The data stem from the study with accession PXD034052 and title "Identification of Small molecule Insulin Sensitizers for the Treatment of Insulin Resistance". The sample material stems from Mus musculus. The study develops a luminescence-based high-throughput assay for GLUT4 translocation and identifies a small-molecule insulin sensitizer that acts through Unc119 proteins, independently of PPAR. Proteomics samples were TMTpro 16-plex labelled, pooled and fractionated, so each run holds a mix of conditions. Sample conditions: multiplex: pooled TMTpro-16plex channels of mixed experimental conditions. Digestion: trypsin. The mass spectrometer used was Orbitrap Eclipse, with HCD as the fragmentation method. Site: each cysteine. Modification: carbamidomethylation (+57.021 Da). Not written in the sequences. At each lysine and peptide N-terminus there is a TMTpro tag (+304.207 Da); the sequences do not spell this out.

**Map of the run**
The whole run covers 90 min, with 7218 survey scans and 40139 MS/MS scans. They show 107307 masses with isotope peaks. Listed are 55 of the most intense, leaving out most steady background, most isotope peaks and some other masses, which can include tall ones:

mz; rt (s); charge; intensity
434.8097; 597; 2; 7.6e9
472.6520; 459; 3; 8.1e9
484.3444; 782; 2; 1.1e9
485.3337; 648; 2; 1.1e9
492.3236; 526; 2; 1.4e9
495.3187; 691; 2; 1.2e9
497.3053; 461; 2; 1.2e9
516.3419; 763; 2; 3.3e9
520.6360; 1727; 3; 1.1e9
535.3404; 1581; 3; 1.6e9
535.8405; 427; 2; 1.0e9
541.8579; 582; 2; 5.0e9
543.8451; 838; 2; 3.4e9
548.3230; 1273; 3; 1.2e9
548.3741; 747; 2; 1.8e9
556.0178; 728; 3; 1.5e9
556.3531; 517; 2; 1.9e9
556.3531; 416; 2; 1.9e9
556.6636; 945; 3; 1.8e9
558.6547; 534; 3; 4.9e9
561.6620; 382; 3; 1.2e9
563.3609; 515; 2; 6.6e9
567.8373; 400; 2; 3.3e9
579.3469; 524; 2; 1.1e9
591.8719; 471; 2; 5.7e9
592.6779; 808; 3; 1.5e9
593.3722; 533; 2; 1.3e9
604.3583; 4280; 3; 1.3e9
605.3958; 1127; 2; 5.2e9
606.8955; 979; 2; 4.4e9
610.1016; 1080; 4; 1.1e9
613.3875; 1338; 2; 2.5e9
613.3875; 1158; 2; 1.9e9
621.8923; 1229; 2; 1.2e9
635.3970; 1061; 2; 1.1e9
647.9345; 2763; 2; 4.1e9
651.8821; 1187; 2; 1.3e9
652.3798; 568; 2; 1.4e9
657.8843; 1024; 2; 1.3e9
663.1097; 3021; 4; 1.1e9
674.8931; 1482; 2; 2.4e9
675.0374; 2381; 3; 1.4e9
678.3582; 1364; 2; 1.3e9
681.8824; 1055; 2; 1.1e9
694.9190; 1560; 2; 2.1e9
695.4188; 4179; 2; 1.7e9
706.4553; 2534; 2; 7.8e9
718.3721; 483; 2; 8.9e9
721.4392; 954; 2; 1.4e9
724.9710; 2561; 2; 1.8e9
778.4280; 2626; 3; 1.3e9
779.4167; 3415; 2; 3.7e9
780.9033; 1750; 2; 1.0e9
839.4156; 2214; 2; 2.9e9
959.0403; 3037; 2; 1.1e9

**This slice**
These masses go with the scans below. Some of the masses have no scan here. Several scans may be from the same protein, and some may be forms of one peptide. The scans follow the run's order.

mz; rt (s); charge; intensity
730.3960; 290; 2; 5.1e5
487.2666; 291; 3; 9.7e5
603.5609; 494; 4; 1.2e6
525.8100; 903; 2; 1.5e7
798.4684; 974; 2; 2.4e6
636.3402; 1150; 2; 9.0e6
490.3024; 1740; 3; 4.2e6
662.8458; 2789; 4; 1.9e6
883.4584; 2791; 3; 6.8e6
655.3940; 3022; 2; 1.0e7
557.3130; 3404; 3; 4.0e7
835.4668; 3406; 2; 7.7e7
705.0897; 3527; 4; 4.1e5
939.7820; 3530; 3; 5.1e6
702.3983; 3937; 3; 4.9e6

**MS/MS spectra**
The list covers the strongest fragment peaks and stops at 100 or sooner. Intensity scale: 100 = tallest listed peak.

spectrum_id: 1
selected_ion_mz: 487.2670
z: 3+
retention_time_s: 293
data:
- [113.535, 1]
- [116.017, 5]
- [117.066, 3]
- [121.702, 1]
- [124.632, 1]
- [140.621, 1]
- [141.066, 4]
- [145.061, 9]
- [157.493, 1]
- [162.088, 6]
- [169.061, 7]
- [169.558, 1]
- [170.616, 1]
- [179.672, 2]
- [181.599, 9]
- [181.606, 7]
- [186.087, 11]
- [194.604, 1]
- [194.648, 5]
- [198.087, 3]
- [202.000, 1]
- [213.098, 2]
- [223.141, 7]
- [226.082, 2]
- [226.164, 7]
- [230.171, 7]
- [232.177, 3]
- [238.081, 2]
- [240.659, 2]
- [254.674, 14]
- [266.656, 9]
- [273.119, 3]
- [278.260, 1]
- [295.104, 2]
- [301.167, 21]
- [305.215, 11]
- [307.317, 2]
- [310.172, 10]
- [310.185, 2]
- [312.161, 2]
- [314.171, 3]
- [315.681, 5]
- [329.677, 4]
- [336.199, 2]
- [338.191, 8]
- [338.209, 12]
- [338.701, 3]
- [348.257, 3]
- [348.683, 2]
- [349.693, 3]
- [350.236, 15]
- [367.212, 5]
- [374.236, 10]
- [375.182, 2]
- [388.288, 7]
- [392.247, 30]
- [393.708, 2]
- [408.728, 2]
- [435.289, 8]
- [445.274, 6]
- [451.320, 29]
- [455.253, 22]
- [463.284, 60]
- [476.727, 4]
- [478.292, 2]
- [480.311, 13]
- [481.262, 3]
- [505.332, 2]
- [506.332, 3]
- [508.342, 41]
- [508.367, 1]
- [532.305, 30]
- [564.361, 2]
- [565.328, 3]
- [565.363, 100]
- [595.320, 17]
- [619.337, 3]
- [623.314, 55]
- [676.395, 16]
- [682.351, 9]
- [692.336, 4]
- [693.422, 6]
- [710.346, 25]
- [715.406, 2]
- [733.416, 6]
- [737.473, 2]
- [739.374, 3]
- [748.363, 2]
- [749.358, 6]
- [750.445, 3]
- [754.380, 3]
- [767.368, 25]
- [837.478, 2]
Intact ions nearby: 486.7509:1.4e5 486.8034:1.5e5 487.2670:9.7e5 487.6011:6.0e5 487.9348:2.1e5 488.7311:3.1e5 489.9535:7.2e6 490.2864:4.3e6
Ion assignments: y1 +K at 451.320 | y1^2 at 226.164 | y2 +G at 508.342 | y2^2 at 254.674 | y3 +G at 565.363 | y4 +Q at 693.422 | y5 +G at 750.445 | y6 +S at 837.478 | b1 +S at 392.247 | b2 +A at 463.284 | b3 +C at 623.314 | b4 +S at 710.346 | b5 +G at 767.368 | y4-NH3 at 676.395 | y4-NH3^2 at 338.701 | y5-NH3 at 733.416 | y5-NH3^2 at 367.212 | b2-H2O at 445.274 | b4-H2O at 692.336 | b5-H2O at 749.358 | a2 at 435.289 | a3 at 595.320 | a4 at 682.351 | a5 at 739.374 | prec-H2O^3 at 481.262 | int SG-CO at 117.066 | int SG at 145.061 | int GQ at 186.087 | int SGQ at 273.119 | intact tag at 305.215
Candidate peptides:
#1 SACSGQGGK	99%

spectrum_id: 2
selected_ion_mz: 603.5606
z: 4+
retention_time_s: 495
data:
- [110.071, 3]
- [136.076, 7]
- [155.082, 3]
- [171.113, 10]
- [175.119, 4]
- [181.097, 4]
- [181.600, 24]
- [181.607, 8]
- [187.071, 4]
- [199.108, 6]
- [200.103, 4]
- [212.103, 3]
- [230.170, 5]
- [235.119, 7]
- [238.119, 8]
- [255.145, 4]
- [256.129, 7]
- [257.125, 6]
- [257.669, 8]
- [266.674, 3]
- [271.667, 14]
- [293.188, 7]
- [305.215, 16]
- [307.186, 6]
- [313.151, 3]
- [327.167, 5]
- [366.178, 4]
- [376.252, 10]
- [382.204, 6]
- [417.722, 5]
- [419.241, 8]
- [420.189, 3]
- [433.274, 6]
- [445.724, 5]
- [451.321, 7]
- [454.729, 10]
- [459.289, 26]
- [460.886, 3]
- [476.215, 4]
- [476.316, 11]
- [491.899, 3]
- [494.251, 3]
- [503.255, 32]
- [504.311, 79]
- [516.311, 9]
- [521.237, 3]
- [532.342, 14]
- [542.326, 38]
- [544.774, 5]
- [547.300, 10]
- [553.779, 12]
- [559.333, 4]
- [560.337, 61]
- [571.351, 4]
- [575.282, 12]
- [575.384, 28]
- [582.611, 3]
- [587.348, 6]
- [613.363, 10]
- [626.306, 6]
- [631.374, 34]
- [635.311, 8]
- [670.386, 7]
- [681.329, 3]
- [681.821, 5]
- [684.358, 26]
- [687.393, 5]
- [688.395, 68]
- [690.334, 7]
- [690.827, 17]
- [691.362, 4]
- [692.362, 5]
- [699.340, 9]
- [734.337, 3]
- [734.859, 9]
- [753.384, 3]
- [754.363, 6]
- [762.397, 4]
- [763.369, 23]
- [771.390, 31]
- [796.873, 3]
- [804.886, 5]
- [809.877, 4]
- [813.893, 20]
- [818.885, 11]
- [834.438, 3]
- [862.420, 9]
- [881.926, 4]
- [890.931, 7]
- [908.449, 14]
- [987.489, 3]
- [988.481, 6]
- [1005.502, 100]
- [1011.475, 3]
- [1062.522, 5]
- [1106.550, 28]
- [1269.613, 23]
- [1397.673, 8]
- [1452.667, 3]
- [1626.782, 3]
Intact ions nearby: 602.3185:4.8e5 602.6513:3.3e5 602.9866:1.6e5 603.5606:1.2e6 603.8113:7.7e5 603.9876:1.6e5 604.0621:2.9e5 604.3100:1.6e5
Ion assignments: none made
Candidate peptides: no peptide assigned

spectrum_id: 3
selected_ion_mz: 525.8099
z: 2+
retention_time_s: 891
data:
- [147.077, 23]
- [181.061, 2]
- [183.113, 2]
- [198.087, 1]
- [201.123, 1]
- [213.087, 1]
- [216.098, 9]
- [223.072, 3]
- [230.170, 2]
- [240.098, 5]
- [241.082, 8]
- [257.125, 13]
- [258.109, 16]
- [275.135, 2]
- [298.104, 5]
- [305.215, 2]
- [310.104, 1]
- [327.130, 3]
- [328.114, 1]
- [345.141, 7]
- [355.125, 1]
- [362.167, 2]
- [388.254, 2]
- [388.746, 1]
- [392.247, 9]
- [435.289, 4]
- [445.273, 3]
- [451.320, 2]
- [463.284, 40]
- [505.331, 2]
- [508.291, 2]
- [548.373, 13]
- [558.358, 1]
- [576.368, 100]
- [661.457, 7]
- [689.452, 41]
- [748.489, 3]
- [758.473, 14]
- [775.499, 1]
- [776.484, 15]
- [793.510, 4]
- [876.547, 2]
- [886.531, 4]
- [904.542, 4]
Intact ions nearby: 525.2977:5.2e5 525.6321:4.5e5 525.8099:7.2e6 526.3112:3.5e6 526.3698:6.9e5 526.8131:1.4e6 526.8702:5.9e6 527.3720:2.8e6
Ion assignments: y1 +Q at 147.077 | y2 +Q at 275.135 | y3 +S at 362.167 | b1 +S at 392.247 | b2 +A at 463.284 | b3 +L at 576.368 | b4 +L at 689.452 | b5 +S at 776.484 | b6 +Q at 904.542 | y2-H2O at 257.125 | y2-NH3 at 258.109 | y3-NH3 at 345.141 | b2-H2O at 445.273 | b3-H2O at 558.358 | b5-H2O at 758.473 | b6-H2O at 886.531 | a2 at 435.289 | a3 at 548.373 | a4 at 661.457 | a5 at 748.489 | a6 at 876.547 | int LS-H2O at 183.113 | int SQ-H2O at 198.087 | int LS at 201.123 | int SQ at 216.098 | intact tag at 305.215
Candidate peptides:
#1 SALLSQQ	99%

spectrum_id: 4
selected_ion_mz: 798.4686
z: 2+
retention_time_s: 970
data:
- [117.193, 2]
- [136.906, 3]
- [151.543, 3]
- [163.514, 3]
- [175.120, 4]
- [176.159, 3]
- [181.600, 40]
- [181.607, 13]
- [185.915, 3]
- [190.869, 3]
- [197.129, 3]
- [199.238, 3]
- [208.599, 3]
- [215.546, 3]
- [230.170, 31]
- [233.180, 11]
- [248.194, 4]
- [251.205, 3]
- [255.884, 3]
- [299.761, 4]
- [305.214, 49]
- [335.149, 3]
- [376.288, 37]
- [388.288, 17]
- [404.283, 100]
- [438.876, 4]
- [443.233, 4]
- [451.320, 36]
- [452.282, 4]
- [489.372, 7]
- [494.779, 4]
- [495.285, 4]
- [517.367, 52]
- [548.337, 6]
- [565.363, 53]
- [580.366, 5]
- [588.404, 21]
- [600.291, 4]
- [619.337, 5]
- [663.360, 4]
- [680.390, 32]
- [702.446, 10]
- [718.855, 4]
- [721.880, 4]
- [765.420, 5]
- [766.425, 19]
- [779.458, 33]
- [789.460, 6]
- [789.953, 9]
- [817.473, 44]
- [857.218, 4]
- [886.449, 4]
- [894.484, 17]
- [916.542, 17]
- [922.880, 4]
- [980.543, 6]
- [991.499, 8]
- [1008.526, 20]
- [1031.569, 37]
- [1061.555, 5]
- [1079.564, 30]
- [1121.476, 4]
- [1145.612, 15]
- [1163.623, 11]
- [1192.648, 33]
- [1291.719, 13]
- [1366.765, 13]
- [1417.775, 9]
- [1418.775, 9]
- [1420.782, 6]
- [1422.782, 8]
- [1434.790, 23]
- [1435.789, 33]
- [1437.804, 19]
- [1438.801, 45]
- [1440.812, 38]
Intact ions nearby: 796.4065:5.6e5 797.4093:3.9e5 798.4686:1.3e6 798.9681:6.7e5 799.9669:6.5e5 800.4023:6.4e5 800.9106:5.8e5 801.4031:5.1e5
Ion assignments: y1 +K at 451.320 | y2 +N at 565.363 | y3 +D at 680.390 | y4 +V at 779.458 | y5 +D at 894.484 | y6 +N at 1008.526 | y7 +A at 1079.564 | y8 +I at 1192.648 | b1 +V at 404.283 | b2 +I at 517.367 | b3 +A at 588.404 | b4 +N at 702.446 | b5 +D at 817.473 | b6 +V at 916.542 | b7 +D at 1031.569 | b8 +N at 1145.612 | y2-NH3 at 548.337 | y3-NH3 at 663.360 | y6-NH3 at 991.499 | y7-H2O at 1061.555 | a1 at 376.288 | a2 at 489.372 | prec-H2O^2 at 789.460 | prec-NH3^2 at 789.953 | intact tag at 305.214
Candidate peptides:
#1 VIANDVDNK	99%

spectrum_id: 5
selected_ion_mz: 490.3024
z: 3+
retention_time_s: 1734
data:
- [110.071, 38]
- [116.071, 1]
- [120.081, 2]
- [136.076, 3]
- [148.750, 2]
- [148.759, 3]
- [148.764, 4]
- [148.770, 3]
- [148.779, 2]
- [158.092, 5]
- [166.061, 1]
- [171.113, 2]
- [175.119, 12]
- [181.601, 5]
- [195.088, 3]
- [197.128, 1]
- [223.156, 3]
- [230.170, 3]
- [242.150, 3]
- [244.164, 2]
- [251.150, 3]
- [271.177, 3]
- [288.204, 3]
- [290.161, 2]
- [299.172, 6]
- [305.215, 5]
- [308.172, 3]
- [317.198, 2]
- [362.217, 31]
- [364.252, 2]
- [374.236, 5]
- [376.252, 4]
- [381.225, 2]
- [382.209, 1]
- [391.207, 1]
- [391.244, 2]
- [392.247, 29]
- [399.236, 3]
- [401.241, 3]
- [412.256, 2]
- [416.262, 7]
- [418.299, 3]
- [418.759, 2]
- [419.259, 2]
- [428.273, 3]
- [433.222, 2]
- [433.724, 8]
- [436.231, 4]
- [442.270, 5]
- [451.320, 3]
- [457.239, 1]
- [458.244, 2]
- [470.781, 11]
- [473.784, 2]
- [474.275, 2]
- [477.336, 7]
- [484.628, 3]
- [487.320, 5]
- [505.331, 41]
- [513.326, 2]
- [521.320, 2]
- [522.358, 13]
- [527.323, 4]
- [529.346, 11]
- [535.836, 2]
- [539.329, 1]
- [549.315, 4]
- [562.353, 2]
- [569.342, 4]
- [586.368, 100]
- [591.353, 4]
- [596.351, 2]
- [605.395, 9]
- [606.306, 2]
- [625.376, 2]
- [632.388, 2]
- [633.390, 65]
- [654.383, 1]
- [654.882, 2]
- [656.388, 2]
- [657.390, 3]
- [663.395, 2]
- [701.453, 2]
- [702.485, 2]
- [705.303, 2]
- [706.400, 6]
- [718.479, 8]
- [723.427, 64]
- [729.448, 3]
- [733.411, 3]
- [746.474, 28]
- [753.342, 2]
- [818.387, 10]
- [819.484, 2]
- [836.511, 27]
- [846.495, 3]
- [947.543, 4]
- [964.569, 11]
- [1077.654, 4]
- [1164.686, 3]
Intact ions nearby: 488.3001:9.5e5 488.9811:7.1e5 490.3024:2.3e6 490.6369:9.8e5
Ion assignments: y1 +R at 175.119 | y2 +L at 288.204 | y3 +Q at 416.262 | y4 +L at 529.346 | y5 +G at 586.368 | y6 +H at 723.427 | y6^2 at 362.217 | y7 +L at 836.511 | y7^2 at 418.759 | y8 +Q at 964.569 | y9 +L at 1077.654 | y9^2 at 539.329 | b1 +S at 392.247 | b2 +L at 505.331 | b3 +Q at 633.390 | b4 +L at 746.474 | b5^2 +H at 442.270 | b6^2 +G at 470.781 | b7^2 +L at 527.323 | b8^2 +Q at 591.353 | y1-NH3 at 158.092 | y2-NH3 at 271.177 | y3-NH3 at 399.236 | y5-NH3 at 569.342 | y6-NH3 at 706.400 | y7-NH3 at 819.484 | y8-NH3 at 947.543 | y8-NH3^2 at 474.275 | b2-H2O at 487.320 | b4-NH3 at 729.448 | a1 at 364.252 | a2 at 477.336 | a3 at 605.395 | a4 at 718.479 | prec-NH3^3 at 484.628 | int GL at 171.113 | int HG at 195.088 | int LH-CO at 223.156 | int LQ at 242.150 | int LH at 251.150 | int GLQ at 299.172 | int LHG at 308.172 | int GLQL at 412.256 | int QLHG at 436.231 | immonium H at 110.071 | intact tag at 305.215 | y7^2 iso1 at 419.259
Candidate peptides:
#1 SLQLHGLQLR	99%

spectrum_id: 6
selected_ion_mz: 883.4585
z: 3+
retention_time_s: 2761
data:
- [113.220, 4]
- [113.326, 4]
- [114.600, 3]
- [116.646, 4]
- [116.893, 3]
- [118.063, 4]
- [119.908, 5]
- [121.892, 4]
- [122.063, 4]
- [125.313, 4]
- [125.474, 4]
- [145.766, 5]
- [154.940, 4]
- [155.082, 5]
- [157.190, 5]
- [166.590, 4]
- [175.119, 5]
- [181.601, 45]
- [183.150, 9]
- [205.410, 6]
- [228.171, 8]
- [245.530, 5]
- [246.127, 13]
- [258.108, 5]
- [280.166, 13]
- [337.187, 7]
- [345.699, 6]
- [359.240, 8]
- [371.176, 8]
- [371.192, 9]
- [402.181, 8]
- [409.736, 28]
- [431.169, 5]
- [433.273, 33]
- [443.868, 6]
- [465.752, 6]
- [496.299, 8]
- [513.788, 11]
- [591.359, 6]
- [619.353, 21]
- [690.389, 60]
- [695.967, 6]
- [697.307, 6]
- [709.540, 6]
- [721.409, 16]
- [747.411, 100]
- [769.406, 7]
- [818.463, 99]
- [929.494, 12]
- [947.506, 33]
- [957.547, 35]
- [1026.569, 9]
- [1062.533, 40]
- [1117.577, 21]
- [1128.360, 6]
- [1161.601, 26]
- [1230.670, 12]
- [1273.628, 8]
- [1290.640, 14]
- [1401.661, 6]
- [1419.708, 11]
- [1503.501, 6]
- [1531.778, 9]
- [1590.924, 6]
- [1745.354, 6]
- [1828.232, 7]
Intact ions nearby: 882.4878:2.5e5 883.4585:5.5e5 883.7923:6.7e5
Ion assignments: y1 +R at 175.119 | y3 +AL at 359.240 | y4 +H at 496.299 | y6 +PQ at 721.409 | y7 +P at 818.463 | y7^2 at 409.736 | y8 +E at 947.506 | y9 +D at 1062.533 | y10 +V at 1161.601 | y11 +E at 1290.640 | y13 +LQ at 1531.778 | b1 +Q at 433.273 | b2 +W at 619.353 | b3 +A at 690.389 | b4 +G at 747.411 | b6 +PL at 957.547 | b7 +C at 1117.577 | b8 +L at 1230.670 | y8-H2O at 929.494 | y11-NH3 at 1273.628 | a2 at 591.359 | int GP at 155.082 | int QE at 258.108 | int PLC at 371.176 | int LQE at 371.192 | int CLQ at 402.181
Candidate peptides:
#1 QWAGPLCLQEVDEPPQHALR	99%

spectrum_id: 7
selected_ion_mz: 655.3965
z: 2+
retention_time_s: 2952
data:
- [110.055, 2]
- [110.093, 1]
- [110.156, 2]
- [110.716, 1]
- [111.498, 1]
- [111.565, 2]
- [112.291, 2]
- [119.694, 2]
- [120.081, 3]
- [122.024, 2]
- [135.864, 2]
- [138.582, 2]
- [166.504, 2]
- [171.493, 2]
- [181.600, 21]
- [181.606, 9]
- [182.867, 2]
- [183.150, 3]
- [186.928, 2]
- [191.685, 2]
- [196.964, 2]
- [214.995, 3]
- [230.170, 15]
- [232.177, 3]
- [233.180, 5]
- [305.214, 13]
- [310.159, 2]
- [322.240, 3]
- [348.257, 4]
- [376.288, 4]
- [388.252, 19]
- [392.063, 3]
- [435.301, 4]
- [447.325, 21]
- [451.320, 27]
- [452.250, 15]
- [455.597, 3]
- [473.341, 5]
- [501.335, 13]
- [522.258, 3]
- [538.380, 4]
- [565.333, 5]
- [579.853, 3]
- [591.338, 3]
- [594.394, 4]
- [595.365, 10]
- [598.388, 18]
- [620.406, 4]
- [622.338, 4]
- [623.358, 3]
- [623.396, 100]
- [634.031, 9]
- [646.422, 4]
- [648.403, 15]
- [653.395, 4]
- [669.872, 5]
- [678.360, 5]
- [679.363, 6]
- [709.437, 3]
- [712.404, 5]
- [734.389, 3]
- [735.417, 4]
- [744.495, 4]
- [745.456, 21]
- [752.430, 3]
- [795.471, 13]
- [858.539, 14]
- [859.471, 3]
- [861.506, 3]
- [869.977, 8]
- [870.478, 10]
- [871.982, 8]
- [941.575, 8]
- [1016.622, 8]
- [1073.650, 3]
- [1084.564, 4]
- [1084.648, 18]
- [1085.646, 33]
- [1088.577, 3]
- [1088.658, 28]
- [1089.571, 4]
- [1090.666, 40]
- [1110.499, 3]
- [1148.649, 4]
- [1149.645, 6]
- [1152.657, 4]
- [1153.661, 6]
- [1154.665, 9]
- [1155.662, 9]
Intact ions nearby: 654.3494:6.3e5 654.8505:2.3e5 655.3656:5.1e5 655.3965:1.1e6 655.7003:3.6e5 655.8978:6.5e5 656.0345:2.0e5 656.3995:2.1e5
Ion assignments: none made
Candidate peptides: not identified

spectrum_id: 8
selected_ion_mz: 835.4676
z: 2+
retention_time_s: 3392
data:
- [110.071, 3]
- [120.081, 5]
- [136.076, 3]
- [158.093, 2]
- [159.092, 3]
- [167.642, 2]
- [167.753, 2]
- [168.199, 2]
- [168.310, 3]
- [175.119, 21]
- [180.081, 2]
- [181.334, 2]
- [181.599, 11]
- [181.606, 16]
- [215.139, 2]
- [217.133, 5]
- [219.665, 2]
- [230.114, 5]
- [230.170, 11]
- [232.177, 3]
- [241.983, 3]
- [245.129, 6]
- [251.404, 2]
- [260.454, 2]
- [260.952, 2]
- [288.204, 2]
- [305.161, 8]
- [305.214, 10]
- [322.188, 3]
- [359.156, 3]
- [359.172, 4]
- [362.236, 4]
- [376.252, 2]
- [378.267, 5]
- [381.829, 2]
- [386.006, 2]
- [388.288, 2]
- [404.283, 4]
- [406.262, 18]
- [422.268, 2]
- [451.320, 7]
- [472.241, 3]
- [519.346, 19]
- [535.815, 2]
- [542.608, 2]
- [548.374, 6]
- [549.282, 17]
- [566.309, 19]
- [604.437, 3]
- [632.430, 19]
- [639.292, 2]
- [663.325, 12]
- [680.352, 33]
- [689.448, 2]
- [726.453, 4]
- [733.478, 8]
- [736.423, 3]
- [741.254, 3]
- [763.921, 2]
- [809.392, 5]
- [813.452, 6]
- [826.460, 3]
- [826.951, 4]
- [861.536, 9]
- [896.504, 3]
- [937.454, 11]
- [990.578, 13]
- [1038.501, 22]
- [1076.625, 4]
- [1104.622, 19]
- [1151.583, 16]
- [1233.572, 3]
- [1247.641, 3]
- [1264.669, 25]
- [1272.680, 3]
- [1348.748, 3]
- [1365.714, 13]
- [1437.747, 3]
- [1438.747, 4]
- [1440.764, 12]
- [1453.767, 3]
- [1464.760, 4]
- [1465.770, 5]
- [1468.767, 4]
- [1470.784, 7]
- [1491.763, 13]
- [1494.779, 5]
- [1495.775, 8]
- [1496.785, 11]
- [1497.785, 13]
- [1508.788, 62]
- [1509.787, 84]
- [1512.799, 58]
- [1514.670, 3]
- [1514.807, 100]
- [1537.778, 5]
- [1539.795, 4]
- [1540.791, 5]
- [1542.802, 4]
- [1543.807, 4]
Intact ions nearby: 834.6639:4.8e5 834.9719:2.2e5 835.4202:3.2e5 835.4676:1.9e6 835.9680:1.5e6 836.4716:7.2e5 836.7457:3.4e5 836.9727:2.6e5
Ion assignments: y1 +R at 175.119 | y2 +F at 322.188 | y4 +PF at 566.309 | y5 +N at 680.352 | y6 +E at 809.392 | y7 +Q at 937.454 | y8 +T at 1038.501 | y9 +L at 1151.583 | y10 +L at 1264.669 | b1 +T at 406.262 | b2 +L at 519.346 | b3 +L at 632.430 | b4 +T at 733.478 | b5 +Q at 861.536 | b6 +E at 990.578 | b7 +N at 1104.622 | b9 +PF at 1348.748 | y1-NH3 at 158.093 | y2-NH3 at 305.161 | y4-NH3 at 549.282 | y5-NH3 at 663.325 | y10-NH3 at 1247.641 | a1 at 378.267 | a3 at 604.437 | a7 at 1076.625 | prec-H2O^2 at 826.460 | prec-NH3^2 at 826.951 | int TQE at 359.156 | int NPF at 359.172 | int LTQE at 472.241 | immonium F at 120.081 | intact tag at 305.214
Candidate peptides:
#1 TLLTQENPFFR	99%

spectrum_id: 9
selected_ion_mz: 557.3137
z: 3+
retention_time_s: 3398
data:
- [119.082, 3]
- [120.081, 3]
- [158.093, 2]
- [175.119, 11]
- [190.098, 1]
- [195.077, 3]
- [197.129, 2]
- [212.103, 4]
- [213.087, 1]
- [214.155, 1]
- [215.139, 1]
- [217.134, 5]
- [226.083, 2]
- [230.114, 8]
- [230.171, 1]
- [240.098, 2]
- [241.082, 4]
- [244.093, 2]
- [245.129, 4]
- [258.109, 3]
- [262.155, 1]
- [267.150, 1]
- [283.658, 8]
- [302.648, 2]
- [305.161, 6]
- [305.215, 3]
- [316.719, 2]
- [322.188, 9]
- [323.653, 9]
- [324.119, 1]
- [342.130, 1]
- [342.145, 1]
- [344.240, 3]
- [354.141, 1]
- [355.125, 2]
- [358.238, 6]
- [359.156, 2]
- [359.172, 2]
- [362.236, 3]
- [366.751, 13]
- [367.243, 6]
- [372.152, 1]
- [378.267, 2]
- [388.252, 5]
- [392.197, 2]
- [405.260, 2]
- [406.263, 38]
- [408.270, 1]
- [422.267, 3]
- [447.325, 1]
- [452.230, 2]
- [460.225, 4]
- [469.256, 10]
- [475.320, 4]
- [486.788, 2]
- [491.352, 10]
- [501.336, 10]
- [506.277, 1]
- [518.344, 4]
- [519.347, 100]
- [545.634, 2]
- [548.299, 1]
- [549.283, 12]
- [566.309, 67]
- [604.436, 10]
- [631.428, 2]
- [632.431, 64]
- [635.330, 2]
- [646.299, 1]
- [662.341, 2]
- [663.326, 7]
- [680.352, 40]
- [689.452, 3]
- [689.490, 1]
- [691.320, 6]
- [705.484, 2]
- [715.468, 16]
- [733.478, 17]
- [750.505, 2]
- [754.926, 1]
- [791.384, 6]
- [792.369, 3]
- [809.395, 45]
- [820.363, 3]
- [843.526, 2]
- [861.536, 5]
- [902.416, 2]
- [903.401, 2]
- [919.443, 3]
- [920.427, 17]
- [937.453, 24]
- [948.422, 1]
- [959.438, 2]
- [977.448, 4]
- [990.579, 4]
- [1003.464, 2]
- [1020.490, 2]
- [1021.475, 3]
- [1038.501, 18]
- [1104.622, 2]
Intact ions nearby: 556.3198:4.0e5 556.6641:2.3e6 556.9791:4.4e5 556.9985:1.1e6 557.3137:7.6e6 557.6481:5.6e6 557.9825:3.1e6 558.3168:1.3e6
Same neutral mass as scan 8, in a different charge state and at about the same time. The peaks in common include that scan's b7, y1, y2, y4, y5, y6, y7 and y8.
Ion assignments: y1 +R at 175.119 | y2 +F at 322.188 | y3 +F at 469.256 | y4 +P at 566.309 | y4^2 at 283.658 | y5 +N at 680.352 | y6 +E at 809.395 | y7 +Q at 937.453 | y8 +T at 1038.501 | b1 +T at 406.263 | b2 +L at 519.347 | b3 +L at 632.431 | b4 +T at 733.478 | b5 +Q at 861.536 | b6 +E at 990.579 | b7 +N at 1104.622 | y1-NH3 at 158.093 | y2-NH3 at 305.161 | y3-NH3 at 452.230 | y4-H2O at 548.299 | y4-NH3 at 549.283 | y5-NH3 at 663.326 | y6-H2O at 791.384 | y6-NH3 at 792.369 | y7-H2O at 919.443 | y7-NH3 at 920.427 | y7-H2O^2 at 460.225 | y8-H2O at 1020.490 | y8-NH3 at 1021.475 | b2-H2O at 501.336 | b4-H2O at 715.468 | b5-H2O at 843.526 | a1 at 378.267 | a2 at 491.352 | a3 at 604.436 | a4 at 705.484 | int LT-H2O at 197.129 | int NP at 212.103 | int LT at 215.139 | int PF-CO at 217.134 | int EN-H2O at 226.083 | int TQ at 230.114 | int QE-H2O at 240.098 | int EN at 244.093 | int PF at 245.129 | int QE at 258.109 | int QEN-H2O at 354.141 | int TQE at 359.156 | int NPF at 359.172 | int QEN at 372.152 | int PFF at 392.197 | immonium F at 120.081 | intact tag at 305.215
Candidate peptides:
#1 TLLTQENPFFR	99%

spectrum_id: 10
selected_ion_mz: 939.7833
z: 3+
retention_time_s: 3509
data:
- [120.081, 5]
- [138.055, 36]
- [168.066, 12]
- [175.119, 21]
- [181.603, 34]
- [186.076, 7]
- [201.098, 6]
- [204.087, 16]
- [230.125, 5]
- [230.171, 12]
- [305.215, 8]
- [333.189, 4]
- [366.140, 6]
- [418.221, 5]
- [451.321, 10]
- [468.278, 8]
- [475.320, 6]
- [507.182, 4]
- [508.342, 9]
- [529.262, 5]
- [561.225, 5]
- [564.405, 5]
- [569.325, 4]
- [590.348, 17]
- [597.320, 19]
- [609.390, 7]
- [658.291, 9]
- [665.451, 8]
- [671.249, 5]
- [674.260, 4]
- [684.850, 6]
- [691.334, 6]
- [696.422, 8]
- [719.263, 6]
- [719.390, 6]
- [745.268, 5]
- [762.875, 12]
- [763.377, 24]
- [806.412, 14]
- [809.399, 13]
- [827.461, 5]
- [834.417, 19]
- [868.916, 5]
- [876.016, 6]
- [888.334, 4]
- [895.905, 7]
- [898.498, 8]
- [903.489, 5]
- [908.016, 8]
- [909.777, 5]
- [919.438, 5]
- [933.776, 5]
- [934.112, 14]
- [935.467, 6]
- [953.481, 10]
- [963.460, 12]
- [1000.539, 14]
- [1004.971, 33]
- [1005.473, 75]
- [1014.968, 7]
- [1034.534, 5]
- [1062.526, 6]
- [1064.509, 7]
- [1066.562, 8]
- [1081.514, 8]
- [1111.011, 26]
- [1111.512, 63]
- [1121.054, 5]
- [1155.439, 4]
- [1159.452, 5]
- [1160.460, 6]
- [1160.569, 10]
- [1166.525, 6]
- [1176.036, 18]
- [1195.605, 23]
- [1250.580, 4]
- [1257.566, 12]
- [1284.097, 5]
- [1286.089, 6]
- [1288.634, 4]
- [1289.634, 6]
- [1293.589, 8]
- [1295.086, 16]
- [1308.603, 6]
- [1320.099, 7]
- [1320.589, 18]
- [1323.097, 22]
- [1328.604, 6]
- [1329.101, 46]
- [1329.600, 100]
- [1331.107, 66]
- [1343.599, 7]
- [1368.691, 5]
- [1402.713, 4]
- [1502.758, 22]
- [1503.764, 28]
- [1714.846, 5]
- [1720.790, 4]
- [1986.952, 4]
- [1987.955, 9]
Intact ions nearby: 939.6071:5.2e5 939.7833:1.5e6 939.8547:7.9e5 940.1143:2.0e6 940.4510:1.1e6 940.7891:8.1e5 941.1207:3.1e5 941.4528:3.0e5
Ion assignments: y1 +R at 175.119 | y3 +GW at 418.221 | y5 +LC at 691.334 | y7 +IV at 903.489 | y8 +P at 1000.539 | y9 +C at 1160.569 | y10 +Q at 1288.634 | y12 +TL at 1502.758 | y14^2 +PD(+21.98) at 868.916 | y17^2 +SAN at 1004.971 | y19^2 +PD at 1111.011 | b1 +Y at 468.278 | b2 +E at 597.320 | b4 +PD at 809.399 | b7 +SAN at 1081.514 | y3-NH3^2 at 201.098 | y4-NH3 at 561.225 | y20-H2O^2 at 1166.525 | a2 at 569.325 | prec-H2O^3 at 933.776 | prec-NH3^3 at 934.112 | intact tag at 305.215 | y17^2 iso1 at 1005.473 | y19^2 iso1 at 1111.512 | y10 iso1 at 1289.634 | y12 iso1 at 1503.764
Candidate peptides:
#1 YEPDSANPDTLQCPIVLCGWR, carrying a sodium ion in place of a proton (+21.982 Da) at an undetermined site	90%

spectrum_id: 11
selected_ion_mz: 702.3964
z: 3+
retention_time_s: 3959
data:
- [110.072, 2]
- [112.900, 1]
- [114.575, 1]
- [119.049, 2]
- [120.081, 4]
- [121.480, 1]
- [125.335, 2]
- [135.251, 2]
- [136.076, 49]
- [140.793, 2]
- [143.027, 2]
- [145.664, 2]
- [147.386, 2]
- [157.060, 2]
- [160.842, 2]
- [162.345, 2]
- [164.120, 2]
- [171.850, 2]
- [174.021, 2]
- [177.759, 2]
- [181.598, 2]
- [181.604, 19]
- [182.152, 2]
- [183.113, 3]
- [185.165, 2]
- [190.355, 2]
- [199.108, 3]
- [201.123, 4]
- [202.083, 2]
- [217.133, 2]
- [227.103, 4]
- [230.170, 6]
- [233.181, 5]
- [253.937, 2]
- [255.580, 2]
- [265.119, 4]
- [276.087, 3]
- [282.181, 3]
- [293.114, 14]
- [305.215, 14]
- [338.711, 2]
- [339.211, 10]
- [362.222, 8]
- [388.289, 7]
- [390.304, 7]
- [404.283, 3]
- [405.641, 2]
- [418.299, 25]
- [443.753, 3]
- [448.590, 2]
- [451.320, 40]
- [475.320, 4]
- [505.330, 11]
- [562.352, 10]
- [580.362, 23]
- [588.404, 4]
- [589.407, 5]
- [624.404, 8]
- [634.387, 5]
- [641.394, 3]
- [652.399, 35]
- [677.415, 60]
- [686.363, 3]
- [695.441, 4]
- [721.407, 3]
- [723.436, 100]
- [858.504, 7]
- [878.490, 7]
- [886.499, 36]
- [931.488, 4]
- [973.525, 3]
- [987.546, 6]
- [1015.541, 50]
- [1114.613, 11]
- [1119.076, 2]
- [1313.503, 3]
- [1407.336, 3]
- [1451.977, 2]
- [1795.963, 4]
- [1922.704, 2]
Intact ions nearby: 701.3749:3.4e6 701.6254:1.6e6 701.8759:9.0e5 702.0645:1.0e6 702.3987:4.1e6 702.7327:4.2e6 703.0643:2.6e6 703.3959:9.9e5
Ion assignments: y1 +K at 451.320 | y2 +E at 580.362 | y3 +P at 677.415 | y3^2 at 339.211 | y5 +SN at 878.490 | b1 +I at 418.299 | b2 +S at 505.330 | b3 +F at 652.399 | b4 +A at 723.436 | b5 +Y at 886.499 | b6 +E at 1015.541 | b7 +V at 1114.613 | y2-H2O at 562.352 | b3-H2O at 634.387 | a1 at 390.304 | a3 at 624.404 | a4 at 695.441 | a5 at 858.504 | a6 at 987.546 | int LS-H2O at 183.113 | int PE-CO at 199.108 | int LS at 201.123 | int SN at 202.083 | int PE at 227.103 | int YE-CO at 265.119 | int YE at 293.114 | immonium F at 120.081 | immonium Y at 136.076 | intact tag at 305.215
Candidate peptides:
#1 ISFAYEVLSNPEK	99%

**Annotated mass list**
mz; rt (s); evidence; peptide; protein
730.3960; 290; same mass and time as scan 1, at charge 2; SACSGQGGK; Dnaja2
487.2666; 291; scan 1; SACSGQGGK; Dnaja2
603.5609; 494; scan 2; unassigned; -
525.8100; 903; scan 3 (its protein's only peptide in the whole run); SALLSQQ; Lrrfip1 (or a close relative) (rests on one peptide)
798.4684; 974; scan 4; VIANDVDNK; Nsun2
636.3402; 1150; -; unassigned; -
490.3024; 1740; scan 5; SLQLHGLQLR; Nsun2
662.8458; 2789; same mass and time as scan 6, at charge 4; QWAGPLCLQEVDEPPQHALR; Pebp1
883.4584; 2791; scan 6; QWAGPLCLQEVDEPPQHALR; Pebp1
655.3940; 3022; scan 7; unassigned; -
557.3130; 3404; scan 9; TLLTQENPFFR; Nsun2
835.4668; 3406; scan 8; TLLTQENPFFR; Nsun2
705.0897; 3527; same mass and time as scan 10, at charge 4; YEPDSANPDTLQCPIVLCGWR and a sodium ion in place of a proton (+21.982 Da), position not fixed by the fragments; Nsun2
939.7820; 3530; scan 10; YEPDSANPDTLQCPIVLCGWR and a sodium ion in place of a proton (+21.982 Da), position not fixed by the fragments; Nsun2
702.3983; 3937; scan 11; ISFAYEVLSNPEK; Dnaja2

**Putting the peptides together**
- Scans 1 and 11: 2 peptides of DnaJ homolog subfamily A member 2 (Dnaja2, Q9QYJ0). These scans cover residues 50-62 and 144-152 of its 412 residues.
- Scans 4, 5, 8, 9 and 10: 4 peptides of RNA cytosine C(5)-methyltransferase NSUN2 (Nsun2, Q1HFZ0). These scans cover residues 211-219, 292-301, 628-638 and 660-680 of its 757 residues.